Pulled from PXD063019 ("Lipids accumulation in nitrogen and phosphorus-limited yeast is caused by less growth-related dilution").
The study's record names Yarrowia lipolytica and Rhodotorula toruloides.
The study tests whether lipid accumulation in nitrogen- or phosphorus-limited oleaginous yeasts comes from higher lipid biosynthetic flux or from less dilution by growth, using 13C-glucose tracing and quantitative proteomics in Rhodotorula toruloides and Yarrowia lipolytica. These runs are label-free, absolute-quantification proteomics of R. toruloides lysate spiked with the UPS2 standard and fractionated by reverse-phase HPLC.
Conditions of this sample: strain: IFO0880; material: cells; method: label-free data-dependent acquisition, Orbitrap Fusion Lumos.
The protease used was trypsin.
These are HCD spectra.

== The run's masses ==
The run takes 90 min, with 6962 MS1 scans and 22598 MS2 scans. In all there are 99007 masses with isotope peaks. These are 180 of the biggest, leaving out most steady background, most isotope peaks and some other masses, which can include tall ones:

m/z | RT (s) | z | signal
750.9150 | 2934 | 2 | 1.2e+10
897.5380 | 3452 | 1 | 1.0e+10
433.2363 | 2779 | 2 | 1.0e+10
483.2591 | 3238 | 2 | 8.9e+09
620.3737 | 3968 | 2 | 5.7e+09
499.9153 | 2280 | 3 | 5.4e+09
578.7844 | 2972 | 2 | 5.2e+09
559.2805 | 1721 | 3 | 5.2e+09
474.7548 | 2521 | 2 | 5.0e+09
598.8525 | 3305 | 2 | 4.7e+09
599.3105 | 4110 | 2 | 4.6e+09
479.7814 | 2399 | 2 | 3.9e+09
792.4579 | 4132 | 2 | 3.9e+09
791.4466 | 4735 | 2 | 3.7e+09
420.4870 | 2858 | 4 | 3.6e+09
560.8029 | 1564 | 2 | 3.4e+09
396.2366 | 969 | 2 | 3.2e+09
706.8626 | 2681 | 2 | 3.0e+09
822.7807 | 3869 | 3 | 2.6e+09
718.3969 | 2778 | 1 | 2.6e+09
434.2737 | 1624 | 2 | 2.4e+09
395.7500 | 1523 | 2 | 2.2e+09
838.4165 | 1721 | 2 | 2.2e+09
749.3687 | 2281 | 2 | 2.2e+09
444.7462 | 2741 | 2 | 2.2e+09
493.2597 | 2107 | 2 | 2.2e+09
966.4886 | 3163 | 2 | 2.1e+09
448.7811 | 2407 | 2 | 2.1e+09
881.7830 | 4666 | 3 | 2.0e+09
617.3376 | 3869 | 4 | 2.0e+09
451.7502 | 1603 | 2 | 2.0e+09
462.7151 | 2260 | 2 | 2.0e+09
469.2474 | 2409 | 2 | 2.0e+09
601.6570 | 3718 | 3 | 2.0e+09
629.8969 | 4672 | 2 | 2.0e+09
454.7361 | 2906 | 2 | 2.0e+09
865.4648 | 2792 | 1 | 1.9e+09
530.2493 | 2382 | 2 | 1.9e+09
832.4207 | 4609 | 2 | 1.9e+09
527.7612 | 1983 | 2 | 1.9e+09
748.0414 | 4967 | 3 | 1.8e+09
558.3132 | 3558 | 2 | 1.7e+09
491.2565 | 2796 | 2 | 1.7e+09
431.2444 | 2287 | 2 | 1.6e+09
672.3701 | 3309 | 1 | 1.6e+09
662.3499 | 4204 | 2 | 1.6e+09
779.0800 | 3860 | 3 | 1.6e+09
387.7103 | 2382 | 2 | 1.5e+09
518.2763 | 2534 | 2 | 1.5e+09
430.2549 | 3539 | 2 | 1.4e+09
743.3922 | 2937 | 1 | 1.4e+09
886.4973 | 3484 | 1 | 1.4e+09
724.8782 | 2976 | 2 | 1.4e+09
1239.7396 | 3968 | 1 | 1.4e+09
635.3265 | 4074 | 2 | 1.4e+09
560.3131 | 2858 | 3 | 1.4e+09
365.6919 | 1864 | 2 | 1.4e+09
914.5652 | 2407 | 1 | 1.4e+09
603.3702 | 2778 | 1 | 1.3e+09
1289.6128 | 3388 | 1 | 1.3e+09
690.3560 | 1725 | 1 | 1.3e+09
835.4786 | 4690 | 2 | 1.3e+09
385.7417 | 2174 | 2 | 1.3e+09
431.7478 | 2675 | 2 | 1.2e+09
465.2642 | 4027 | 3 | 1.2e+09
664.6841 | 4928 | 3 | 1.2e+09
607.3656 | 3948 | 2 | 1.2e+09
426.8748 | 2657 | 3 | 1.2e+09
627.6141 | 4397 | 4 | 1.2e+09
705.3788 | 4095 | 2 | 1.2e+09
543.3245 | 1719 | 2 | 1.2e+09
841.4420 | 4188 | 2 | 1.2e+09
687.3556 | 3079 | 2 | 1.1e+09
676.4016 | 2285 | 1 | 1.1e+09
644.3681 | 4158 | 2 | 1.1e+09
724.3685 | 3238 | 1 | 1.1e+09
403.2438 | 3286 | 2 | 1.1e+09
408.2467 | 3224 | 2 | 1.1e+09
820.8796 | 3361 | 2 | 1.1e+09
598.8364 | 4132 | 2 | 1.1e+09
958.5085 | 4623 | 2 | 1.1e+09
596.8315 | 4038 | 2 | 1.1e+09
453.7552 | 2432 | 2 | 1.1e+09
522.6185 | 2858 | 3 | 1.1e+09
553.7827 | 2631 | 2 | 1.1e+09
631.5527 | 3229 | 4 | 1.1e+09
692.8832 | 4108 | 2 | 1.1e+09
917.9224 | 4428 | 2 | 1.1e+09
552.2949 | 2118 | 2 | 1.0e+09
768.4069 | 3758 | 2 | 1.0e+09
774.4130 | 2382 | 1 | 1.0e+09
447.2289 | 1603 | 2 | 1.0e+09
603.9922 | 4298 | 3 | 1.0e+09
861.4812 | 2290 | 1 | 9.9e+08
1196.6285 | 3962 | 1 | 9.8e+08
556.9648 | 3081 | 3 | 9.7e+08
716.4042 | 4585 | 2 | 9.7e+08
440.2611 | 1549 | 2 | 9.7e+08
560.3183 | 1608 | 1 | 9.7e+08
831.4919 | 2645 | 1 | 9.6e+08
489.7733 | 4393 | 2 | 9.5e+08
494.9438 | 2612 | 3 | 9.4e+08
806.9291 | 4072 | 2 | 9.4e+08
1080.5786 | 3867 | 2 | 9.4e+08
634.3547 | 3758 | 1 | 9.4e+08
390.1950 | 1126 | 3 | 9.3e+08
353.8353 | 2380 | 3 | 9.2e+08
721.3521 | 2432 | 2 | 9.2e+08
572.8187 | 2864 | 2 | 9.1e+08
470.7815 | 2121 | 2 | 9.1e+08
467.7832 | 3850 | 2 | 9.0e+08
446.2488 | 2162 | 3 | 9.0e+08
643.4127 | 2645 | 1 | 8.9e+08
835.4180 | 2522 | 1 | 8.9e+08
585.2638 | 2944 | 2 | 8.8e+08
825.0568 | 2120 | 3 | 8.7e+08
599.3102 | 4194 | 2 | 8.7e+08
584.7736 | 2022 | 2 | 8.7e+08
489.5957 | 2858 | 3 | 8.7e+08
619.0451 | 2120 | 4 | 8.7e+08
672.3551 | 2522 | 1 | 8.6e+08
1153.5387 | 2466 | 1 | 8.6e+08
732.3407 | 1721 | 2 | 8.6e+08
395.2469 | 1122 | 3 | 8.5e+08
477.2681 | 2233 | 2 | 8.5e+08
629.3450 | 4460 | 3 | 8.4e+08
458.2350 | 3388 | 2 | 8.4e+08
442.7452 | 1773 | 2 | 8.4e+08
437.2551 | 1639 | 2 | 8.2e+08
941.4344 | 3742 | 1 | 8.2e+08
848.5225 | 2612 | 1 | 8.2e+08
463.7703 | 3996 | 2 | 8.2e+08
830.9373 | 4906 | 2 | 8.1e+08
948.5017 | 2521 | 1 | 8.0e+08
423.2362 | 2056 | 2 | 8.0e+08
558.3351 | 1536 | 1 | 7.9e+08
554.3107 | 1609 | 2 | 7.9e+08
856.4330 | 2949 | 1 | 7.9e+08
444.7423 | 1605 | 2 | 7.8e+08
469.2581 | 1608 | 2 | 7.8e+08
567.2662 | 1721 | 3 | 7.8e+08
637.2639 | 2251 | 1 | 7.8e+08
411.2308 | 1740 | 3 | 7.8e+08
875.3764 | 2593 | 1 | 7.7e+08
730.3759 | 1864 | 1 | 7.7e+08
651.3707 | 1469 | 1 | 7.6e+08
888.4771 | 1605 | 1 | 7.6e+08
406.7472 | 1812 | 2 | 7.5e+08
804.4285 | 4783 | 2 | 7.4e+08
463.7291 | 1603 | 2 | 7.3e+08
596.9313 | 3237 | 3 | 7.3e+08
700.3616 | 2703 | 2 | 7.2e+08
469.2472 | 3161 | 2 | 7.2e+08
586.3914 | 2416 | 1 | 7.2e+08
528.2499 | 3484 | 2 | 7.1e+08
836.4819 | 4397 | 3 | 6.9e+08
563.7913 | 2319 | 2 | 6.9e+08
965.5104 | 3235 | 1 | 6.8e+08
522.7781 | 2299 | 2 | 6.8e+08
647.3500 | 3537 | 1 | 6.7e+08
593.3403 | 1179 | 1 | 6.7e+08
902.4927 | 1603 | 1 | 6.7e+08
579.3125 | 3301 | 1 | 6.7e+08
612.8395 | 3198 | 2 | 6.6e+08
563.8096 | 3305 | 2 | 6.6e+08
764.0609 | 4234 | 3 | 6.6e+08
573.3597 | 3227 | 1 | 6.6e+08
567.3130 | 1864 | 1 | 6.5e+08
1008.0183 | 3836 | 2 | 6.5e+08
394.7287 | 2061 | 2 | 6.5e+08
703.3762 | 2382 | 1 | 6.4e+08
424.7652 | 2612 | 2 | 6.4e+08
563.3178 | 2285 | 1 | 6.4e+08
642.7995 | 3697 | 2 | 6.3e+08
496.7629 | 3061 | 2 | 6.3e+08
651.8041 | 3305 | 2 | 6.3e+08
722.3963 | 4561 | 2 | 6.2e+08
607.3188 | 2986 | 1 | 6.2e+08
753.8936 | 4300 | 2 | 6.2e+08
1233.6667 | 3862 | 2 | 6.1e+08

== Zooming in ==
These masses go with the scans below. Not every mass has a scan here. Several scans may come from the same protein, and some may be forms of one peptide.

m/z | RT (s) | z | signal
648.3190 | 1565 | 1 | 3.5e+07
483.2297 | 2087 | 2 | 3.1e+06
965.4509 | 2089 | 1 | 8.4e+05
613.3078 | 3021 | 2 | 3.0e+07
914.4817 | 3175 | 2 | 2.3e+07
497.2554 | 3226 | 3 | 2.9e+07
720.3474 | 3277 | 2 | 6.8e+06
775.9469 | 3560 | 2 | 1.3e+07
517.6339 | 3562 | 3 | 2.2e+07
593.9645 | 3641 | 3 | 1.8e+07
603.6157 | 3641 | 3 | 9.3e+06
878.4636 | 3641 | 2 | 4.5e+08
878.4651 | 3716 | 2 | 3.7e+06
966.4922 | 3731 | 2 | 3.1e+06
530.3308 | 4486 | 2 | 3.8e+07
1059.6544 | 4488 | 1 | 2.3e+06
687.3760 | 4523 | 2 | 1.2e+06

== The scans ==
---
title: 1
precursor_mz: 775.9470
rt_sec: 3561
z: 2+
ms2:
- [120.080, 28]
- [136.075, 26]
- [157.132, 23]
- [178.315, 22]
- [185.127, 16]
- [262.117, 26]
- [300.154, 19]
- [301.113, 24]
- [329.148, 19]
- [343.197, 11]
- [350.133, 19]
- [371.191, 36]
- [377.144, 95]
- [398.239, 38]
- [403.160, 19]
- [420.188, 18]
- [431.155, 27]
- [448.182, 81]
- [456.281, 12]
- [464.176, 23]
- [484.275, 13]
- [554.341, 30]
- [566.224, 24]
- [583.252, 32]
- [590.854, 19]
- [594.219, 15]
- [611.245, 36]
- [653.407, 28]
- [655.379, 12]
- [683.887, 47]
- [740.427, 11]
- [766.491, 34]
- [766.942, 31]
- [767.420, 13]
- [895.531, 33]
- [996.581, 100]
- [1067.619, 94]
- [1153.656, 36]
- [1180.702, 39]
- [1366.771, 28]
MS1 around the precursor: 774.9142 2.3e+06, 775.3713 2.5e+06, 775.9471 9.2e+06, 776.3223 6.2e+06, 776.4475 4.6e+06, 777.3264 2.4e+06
Ions assigned:
157.132 → a2+
185.127 → b2+
300.154 → internal LGE
343.197 → a4+
371.191 → b4+
398.239 → y4+
456.281 → a5+
484.275 → b5+
554.341 → y5+
590.854 → y11++
653.407 → y6+
655.379 → y12++
683.887 → y13++
740.427 → y14++
766.491 → y7+
766.942 → p-H2O++
895.531 → y8+
996.581 → y9+
1067.619 → y10+
1153.656 → b11+
1180.702 → y11+
1366.771 → y13+
Sequence: ALGELATEIVRPGPK
ID confidence: 0.99

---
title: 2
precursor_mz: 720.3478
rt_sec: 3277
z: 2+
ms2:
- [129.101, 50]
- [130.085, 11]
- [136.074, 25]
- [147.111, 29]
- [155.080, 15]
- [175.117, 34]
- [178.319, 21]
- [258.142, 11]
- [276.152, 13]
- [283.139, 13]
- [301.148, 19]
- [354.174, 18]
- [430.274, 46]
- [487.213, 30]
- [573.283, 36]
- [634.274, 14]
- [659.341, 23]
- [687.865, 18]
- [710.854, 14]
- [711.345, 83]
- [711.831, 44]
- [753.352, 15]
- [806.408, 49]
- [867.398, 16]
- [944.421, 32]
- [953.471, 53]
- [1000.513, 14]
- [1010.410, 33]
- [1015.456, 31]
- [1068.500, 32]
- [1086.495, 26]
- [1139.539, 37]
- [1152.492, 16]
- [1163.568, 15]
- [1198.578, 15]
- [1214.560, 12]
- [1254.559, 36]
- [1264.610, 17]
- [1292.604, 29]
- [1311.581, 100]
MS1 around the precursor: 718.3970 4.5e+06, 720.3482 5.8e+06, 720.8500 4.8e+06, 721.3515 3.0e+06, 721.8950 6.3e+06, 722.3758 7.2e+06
Ions assigned:
175.117 → y1+
283.139 → b3-H2O+
301.148 → b3+
354.174 → b4-H2O+
430.274 → y4+
487.213 → b5+
634.274 → b6+
659.341 → y6+
711.345 → p-H2O++
711.831 → p-NH3++
806.408 → y7+
953.471 → y8+
1010.410 → b9+
1068.500 → y9+
1139.539 → y10+
1152.492 → b11+
1254.559 → y11+
1311.581 → y12+
Sequence: KGDADFFNDAALR
ID confidence: 0.99

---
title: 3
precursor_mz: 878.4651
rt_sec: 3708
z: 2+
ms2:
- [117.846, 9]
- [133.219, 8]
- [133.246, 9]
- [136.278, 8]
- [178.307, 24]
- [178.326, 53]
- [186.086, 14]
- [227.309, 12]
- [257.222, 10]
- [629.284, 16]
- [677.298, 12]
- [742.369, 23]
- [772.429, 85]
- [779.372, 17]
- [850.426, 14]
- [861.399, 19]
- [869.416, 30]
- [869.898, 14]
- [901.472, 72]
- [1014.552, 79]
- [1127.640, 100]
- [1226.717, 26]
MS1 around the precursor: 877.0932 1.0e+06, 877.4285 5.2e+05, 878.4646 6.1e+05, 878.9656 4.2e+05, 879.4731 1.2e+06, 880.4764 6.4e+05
Ions assigned:
186.086 → b2+
629.284 → b6+
742.369 → b7+
772.429 → y7+
901.472 → y8+
1014.552 → y9+
1127.640 → y10+
1226.717 → y11+
Sequence: NASEQVLIEPSINSVR
ID confidence: 0.90

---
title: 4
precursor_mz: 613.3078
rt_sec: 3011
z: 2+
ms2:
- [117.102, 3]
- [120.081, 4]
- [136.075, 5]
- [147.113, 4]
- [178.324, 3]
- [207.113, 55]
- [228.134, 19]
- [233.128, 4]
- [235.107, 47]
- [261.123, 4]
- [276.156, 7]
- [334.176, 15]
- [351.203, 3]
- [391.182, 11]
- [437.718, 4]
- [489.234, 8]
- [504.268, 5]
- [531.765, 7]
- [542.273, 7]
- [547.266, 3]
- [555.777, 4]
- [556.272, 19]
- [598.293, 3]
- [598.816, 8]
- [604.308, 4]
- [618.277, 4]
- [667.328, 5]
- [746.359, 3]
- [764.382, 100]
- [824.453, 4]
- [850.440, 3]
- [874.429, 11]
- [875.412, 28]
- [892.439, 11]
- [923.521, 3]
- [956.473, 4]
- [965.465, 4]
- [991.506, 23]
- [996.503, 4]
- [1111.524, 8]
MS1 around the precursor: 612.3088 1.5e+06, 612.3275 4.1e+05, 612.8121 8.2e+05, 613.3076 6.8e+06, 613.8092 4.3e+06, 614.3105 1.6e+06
Ions assigned:
120.081 → F immonium
136.075 → Y immonium
147.113 → y1+
207.113 → a2+
228.134 → internal VQ
233.128 → internal PY-CO
235.107 → b2+
261.123 → internal PY
276.156 → y2+
334.176 → b3+
391.182 → y3+
437.718 → y7-H2O++
489.234 → internal PYID
504.268 → y4+
604.308 → p-H2O++
618.277 → internal PYIDE
667.328 → y5+
764.382 → y6+
874.429 → y7-H2O+
875.412 → y7-NH3+
892.439 → y7+
991.506 → y8+
Sequence: SFVQPYIDEK
ID confidence: 0.99

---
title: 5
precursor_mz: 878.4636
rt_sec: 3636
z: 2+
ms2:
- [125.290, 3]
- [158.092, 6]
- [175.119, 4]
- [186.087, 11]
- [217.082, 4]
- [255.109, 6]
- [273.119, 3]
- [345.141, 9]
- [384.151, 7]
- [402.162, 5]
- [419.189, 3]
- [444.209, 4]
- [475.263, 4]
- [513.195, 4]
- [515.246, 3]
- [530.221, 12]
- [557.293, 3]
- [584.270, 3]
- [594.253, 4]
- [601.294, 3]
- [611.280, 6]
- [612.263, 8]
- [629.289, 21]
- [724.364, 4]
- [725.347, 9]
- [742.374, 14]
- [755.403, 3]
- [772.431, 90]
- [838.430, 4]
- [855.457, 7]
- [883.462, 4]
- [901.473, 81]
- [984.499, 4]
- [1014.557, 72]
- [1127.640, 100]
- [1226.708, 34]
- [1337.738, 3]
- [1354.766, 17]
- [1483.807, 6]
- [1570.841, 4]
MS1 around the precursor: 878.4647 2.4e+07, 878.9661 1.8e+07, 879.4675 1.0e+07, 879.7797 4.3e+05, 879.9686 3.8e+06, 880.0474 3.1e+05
Same precursor as scan 3. The peaks in common include scan 3's b2+, b6+, b7+, y7+, y8+, y9+, y10+ and y11+.
Ions assigned:
158.092 → a2+
175.119 → y1+
186.087 → b2+
217.082 → internal SE
255.109 → b3-H2O+
273.119 → b3+
345.141 → internal SEQ
384.151 → b4-H2O+
402.162 → b4+
444.209 → internal SEQV
475.263 → y4+
513.195 → b5-NH3+
530.221 → b5+
601.294 → a6+
611.280 → b6-H2O+
612.263 → b6-NH3+
629.289 → b6+
724.364 → b7-H2O+
725.347 → b7-NH3+
742.374 → b7+
755.403 → y7-NH3+
772.431 → y7+
838.430 → b8-NH3+
855.457 → b8+
883.462 → y8-H2O+
901.473 → y8+
984.499 → b9+
1014.557 → y9+
1127.640 → y10+
1226.708 → y11+
1337.738 → y12-NH3+
1354.766 → y12+
1483.807 → y13+
1570.841 → y14+
Sequence: NASEQVLIEPSINSVR
ID confidence: 0.99

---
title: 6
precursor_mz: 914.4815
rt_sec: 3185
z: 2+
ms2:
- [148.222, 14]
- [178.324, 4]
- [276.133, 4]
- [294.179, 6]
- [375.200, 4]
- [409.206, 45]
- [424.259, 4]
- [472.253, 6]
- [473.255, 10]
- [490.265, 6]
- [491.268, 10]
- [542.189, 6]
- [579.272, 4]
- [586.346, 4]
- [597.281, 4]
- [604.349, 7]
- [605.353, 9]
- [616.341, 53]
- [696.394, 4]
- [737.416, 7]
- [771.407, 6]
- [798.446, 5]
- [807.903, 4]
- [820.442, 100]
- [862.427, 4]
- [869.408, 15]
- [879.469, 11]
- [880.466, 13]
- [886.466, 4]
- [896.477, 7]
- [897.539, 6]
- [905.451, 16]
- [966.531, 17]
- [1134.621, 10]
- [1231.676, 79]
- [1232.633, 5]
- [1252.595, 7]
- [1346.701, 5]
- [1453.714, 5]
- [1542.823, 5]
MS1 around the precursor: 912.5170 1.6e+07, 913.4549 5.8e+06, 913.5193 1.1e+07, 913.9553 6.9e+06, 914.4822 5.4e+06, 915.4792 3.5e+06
Ions assigned:
294.179 → internal PPV
409.206 → internal PPVD
579.272 → b6-H2O+
597.281 → b6+
616.341 → y13++
798.446 → y8+
820.442 → y17++
862.427 → b9+
966.531 → y10+
1134.621 → y12+
1231.676 → y13+
1346.701 → y14+
1542.823 → y16+
Sequence: TSPPVDPPAPAPAPTLGSR
ID confidence: 0.90

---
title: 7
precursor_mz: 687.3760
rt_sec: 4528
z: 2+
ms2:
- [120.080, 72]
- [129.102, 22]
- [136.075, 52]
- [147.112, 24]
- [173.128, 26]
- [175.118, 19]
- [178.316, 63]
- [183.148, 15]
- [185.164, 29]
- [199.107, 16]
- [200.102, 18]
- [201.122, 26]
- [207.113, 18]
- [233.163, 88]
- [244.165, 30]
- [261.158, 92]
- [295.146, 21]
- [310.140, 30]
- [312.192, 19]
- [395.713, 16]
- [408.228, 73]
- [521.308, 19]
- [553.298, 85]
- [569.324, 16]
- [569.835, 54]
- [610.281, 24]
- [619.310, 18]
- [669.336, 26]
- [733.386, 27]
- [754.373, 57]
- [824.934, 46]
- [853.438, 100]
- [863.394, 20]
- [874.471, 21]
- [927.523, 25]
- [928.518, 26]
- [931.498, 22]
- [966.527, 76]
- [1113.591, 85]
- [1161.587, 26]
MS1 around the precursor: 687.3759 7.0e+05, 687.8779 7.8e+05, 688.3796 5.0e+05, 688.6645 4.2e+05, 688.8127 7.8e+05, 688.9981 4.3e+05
Ions assigned:
120.080 → F immonium
129.102 → y1-H2O+
147.112 → y1+
233.163 → a2+
244.165 → y2+
261.158 → b2+
310.140 → internal PPD
408.228 → b3+
521.308 → b4+
553.298 → y5+
754.373 → y7+
853.438 → y8+
966.527 → y9+
1113.591 → y10+
Sequence: LFFIVSNPPDPK
ID confidence: 0.99

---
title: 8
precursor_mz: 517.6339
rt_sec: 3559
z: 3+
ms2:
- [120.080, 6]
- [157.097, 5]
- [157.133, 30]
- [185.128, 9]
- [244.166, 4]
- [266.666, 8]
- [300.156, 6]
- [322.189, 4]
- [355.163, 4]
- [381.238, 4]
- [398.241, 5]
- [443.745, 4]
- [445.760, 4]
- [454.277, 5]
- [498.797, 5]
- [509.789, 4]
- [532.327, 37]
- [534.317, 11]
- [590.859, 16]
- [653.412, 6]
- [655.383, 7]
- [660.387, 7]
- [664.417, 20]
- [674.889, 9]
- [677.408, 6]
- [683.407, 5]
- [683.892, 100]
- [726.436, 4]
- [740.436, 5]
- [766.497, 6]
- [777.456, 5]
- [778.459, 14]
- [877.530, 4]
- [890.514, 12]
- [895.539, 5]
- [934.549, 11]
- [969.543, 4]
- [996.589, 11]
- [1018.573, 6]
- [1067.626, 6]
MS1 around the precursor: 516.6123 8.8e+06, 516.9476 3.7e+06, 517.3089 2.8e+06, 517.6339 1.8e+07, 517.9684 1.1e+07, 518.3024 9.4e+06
Same neutral mass as scan 1, at another charge and at about the same time. Shared peaks include that scan's y7+, y8+, y9+, y10+, y11++, y12++, y13++ and y14++.
Ions assigned:
157.133 → a2+
185.128 → b2+
244.166 → y2+
300.156 → internal LGE
398.241 → y4+
498.797 → y9++
534.317 → y10++
590.859 → y11++
653.412 → y6+
655.383 → y12++
674.889 → y13-H2O++
683.892 → y13++
740.436 → y14++
766.497 → y7+
877.530 → y8-H2O+
895.539 → y8+
996.589 → y9+
1067.626 → y10+
Sequence: ALGELATEIVRPGPK
ID confidence: 0.99

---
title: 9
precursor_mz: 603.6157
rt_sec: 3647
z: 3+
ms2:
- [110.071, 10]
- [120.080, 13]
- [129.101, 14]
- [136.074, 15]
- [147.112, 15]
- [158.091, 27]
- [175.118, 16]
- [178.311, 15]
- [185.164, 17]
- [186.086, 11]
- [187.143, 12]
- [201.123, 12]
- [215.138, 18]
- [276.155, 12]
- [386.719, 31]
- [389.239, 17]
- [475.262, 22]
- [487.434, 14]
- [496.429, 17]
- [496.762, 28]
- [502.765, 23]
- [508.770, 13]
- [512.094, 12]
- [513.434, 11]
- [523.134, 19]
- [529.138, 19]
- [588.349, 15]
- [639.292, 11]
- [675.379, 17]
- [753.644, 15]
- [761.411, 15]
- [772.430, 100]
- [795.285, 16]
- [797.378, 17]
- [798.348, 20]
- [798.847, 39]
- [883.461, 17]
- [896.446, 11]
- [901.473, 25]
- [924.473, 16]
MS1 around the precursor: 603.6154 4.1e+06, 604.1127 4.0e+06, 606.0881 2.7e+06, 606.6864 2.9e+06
Against scan 3, this peptide measures about 52.91 Da heavier. Shared peaks include scan 3's b2+, y7+ and y8+. Moved by the same mass: scan 3's b7+ to 795.285.
Ions assigned:
158.091 → a2+
175.118 → y1+
186.086 → b2+
386.719 → y7++
475.262 → y4+
588.349 → y5+
675.379 → y6+
772.430 → y7+
795.285 → b7+
883.461 → y8-H2O+
901.473 → y8+
Sequence: NASEQVLIEPSINSVR with an iron(III) ion in place of three protons (+52.911 Da) (unlocalised)
ID confidence: 0.90

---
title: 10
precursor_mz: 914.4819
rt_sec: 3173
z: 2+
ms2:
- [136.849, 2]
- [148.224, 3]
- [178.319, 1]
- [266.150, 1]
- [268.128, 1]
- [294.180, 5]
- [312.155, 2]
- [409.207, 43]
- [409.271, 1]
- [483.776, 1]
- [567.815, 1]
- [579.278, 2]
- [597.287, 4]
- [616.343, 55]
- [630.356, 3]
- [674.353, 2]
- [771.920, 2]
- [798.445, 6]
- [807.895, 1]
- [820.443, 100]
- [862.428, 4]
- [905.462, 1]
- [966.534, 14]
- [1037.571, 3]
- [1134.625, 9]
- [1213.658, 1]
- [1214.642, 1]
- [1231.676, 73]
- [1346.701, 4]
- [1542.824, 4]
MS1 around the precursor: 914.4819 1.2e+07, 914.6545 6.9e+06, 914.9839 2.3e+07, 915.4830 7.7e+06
The same precursor as scan 6 and at about the same time. Recurring here: that scan's y8+, y10+, y12+, y13+, y13++, y14+, y16+ and y17++.
Ions assigned:
266.150 → internal PPA
268.128 → b3-H2O+
294.180 → internal PPV
312.155 → internal PVD
409.207 → internal PPVD
483.776 → y10++
567.815 → y12++
579.278 → b6-H2O+
597.287 → b6+
616.343 → y13++
630.356 → y6+
771.920 → y16++
798.445 → y8+
820.443 → y17++
862.428 → b9+
966.534 → y10+
1037.571 → y11+
1134.625 → y12+
1213.658 → y13-H2O+
1214.642 → y13-NH3+
1231.676 → y13+
1346.701 → y14+
1542.824 → y16+
Sequence: TSPPVDPPAPAPAPTLGSR
ID confidence: 0.99

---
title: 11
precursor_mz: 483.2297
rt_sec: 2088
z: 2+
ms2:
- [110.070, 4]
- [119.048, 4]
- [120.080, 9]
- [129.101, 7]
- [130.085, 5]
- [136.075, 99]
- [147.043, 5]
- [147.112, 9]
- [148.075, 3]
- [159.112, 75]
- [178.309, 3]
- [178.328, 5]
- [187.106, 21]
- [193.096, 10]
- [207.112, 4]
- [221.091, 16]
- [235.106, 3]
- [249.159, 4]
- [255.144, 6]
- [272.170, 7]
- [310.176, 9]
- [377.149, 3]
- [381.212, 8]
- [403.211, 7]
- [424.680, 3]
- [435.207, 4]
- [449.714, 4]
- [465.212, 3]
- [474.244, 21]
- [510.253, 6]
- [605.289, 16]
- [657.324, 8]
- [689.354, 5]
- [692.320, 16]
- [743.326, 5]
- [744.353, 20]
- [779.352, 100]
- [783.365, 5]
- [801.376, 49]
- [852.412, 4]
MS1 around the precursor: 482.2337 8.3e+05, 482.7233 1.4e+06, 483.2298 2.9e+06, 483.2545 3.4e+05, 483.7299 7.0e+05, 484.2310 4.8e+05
Ions assigned:
159.112 → a2+
187.106 → b2+
255.144 → y2-NH3+
272.170 → y2+
377.149 → internal SSMA
403.211 → y3+
474.244 → y4+
605.289 → y5+
692.320 → y6+
779.352 → y7+
Sequence: SVSSMAMPR
ID confidence: 0.99

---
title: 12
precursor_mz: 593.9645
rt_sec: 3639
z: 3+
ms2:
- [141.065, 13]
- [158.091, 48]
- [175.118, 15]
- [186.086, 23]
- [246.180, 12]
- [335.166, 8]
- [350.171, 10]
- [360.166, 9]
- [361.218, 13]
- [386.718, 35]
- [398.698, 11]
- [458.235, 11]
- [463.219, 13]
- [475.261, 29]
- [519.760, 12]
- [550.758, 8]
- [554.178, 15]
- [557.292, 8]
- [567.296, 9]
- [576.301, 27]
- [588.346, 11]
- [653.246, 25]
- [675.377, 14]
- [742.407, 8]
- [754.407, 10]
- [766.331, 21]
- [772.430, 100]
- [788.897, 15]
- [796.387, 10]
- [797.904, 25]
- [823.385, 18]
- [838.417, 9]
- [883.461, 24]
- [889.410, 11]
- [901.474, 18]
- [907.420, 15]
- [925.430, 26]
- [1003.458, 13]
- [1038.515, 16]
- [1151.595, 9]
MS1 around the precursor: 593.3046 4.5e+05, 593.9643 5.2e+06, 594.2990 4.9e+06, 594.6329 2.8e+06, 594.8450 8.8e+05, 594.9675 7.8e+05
Against scan 3, the neutral mass is about 23.96 Da heavier. The peaks in common include scan 3's b2+ and y7+. Shifted by that mass: that scan's y8+ to 925.430, y9+ to 1038.515, y10+ to 1151.595.
Ions assigned:
158.091 → a2+
175.118 → y1+
186.086 → b2+
361.218 → y3+
386.718 → y7++
458.235 → y4-NH3+
463.219 → y8++
475.261 → y4+
519.760 → y9++
567.296 → y10-H2O++
576.301 → y10++
588.346 → y5+
675.377 → y6+
772.430 → y7+
788.897 → y14-H2O++
797.904 → y14++
907.420 → y8-H2O+
925.430 → y8+
1038.515 → y9+
1151.595 → y10+
Sequence: NASEQVLIEPSINSVR and an aluminium ion in place of three protons (+23.958 Da), position not fixed by the fragments
ID confidence: 0.90

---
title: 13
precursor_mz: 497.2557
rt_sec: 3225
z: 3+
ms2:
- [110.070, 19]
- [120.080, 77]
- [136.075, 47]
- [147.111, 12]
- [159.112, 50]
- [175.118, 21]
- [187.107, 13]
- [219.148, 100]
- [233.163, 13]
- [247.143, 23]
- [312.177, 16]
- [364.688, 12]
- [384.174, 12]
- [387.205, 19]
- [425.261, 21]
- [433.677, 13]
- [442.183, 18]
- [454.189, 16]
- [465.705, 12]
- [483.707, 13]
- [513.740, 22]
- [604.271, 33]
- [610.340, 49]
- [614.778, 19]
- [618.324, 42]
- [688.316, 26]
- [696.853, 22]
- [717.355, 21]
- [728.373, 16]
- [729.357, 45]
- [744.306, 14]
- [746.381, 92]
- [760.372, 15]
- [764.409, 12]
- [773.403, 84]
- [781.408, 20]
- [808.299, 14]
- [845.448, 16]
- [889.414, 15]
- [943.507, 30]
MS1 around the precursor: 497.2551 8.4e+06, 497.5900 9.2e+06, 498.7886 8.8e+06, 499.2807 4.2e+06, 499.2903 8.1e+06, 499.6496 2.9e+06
Ions assigned:
110.070 → H immonium
136.075 → Y immonium
175.118 → y1+
312.177 → y2+
387.205 → y6++
425.261 → y3+
604.271 → b6+
610.340 → y5+
696.853 → y12++
717.355 → b7+
773.403 → y6+
943.507 → y8+
Sequence: PSAYQGIYNALHR
ID confidence: 0.99

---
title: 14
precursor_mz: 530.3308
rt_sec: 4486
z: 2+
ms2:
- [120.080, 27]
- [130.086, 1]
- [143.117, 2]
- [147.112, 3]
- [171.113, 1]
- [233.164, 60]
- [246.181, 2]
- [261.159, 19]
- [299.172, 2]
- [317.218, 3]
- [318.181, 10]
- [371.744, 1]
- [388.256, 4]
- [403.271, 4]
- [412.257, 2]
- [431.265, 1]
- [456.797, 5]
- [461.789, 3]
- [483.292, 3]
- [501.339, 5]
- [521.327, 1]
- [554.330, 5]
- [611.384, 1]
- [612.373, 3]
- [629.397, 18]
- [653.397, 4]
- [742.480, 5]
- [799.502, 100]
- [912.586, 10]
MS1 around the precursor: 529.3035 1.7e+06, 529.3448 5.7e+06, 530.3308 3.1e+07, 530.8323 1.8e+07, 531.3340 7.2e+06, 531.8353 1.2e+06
Ions assigned:
120.080 → F immonium
130.086 → y1-NH3+
143.117 → internal LG-CO
147.112 → y1+
171.113 → internal LG
233.164 → a2+
246.181 → y2+
261.159 → b2+
299.172 → internal GIQ
317.218 → y3+
318.181 → b3+
371.744 → y7++
388.256 → y4+
403.271 → a4+
412.257 → internal LGIQ
431.265 → b4+
456.797 → y9++
501.339 → y5+
521.327 → p-H2O++
612.373 → y6-NH3+
629.397 → y6+
742.480 → y7+
799.502 → y8+
912.586 → y9+
Sequence: FLGIQLAAVK
ID confidence: 0.99

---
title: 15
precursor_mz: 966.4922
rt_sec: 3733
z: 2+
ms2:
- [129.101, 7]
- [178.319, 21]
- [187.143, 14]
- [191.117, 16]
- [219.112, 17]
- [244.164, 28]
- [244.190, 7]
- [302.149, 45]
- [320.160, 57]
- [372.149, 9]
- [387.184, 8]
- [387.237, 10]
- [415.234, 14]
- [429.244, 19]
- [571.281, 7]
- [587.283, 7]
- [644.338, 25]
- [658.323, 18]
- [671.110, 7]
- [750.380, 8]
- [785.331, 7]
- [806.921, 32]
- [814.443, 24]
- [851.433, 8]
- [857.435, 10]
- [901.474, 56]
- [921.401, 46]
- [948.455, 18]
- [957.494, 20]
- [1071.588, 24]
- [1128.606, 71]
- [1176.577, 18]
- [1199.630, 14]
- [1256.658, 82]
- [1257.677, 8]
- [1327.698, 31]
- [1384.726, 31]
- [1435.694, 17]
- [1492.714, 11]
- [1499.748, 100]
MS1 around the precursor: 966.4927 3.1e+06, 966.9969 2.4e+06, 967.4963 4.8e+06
Ions assigned:
129.101 → y1-H2O+
191.117 → a2+
219.112 → b2+
244.164 → y2+
302.149 → b3-H2O+
320.160 → b3+
415.234 → b4-H2O+
429.244 → y5+
587.283 → b6-H2O+
644.338 → y7+
658.323 → b7-H2O+
750.380 → y18++
806.921 → y19++
814.443 → y9+
857.435 → y20++
901.474 → y10+
957.494 → p-H2O++
1071.588 → y12+
1128.606 → y13+
1199.630 → y14+
1256.658 → y15+
1327.698 → y16+
1384.726 → y17+
1499.748 → y18+
Sequence: AFTIN[Deamidated]GAGAGGISGLSQGGAPK
ID confidence: 0.99

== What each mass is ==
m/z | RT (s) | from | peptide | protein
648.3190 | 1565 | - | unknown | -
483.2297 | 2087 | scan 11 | SVSSMAMPR | GTPase activating protein (A0A2T0A022)
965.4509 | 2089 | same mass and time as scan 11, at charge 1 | SVSSMAMPR | GTPase activating protein (A0A2T0A022)
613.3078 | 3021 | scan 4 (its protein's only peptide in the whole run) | SFVQPYIDEK | BY PROTMAP: gi|472584118|gb|EMS21724.1| protease IV [Rhodosporidium toruloides NP11] gi|647394558|emb|CDR35789.1| RHTO0S01e07140g1_1 [Rhodosporidium toruloides] (A0A0K3CI81) (rests on one peptide)
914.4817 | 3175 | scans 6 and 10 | TSPPVDPPAPAPAPTLGSR | GTPase activating protein (A0A2T0A022)
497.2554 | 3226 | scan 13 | PSAYQGIYNALHR | BY PROTMAP: gi|472582936|gb|EMS20598.1| aldo-keto reductase [Rhodosporidium toruloides NP11] gi|647396731|emb|CDR39204.1| RHTO0S04e02784g1_1 [Rhodosporidium toruloides] (A0A0K3CK25)
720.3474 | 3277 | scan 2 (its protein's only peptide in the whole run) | KGDADFFNDAALR | FGENESH: predicted gene_10.334 protein (A0A0K3CR03) (rests on one peptide)
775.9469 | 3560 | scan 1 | ALGELATEIVRPGPK | GTPase activating protein (A0A2T0A022)
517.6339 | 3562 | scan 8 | ALGELATEIVRPGPK | GTPase activating protein (A0A2T0A022)
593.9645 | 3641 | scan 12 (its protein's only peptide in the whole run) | NASEQVLIEPSINSVR with an aluminium ion in place of three protons (+23.958 Da); the site is not settled | Actin-related protein 2/3 complex subunit 4 (A0A0K3CB14) (rests on one peptide)
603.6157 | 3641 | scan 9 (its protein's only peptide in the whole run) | NASEQVLIEPSINSVR and an iron(III) ion in place of three protons (+52.911 Da), position not fixed by the fragments | Actin-related protein 2/3 complex subunit 4 (A0A0K3CB14) (rests on one peptide)
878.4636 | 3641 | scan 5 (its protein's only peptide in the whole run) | NASEQVLIEPSINSVR | Actin-related protein 2/3 complex subunit 4 (A0A0K3CB14) (rests on one peptide)
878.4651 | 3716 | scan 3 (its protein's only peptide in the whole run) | NASEQVLIEPSINSVR | Actin-related protein 2/3 complex subunit 4 (A0A0K3CB14) (rests on one peptide)
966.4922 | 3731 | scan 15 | AFTIN[Deamidated]GAGAGGISGLSQGGAPK | GTPase activating protein (A0A2T0A022)
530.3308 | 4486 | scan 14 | FLGIQLAAVK | BY PROTMAP: gi|472582936|gb|EMS20598.1| aldo-keto reductase [Rhodosporidium toruloides NP11] gi|647396731|emb|CDR39204.1| RHTO0S04e02784g1_1 [Rhodosporidium toruloides] (A0A0K3CK25)
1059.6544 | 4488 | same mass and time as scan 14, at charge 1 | FLGIQLAAVK | BY PROTMAP: gi|472582936|gb|EMS20598.1| aldo-keto reductase [Rhodosporidium toruloides NP11] gi|647396731|emb|CDR39204.1| RHTO0S04e02784g1_1 [Rhodosporidium toruloides] (A0A0K3CK25)
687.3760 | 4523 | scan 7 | LFFIVSNPPDPK | GTPase activating protein (A0A2T0A022)

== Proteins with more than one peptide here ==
- Scans 1, 6, 7, 8, 10, 11 and 15: 5 peptides of GTPase activating protein (AAT19DRAFT_10181, A0A2T0A022). These scans cover residues 290-308, 698-712, 744-752, 1090-1101 and 1376-1397 of its 1694 residues.
- Scans 13 and 14: 2 peptides of BY PROTMAP: gi|472582936|gb|EMS20598.1| aldo-keto reductase [Rhodosporidium toruloides NP11] gi|647396731|emb|CDR39204.1| RHTO0S04e02784g1_1 [Rhodosporidium toruloides] (FGENESH: predicted gene_9.244, A0A0K3CK25). These scans cover residues 97-106 and 168-180 of its 336 residues.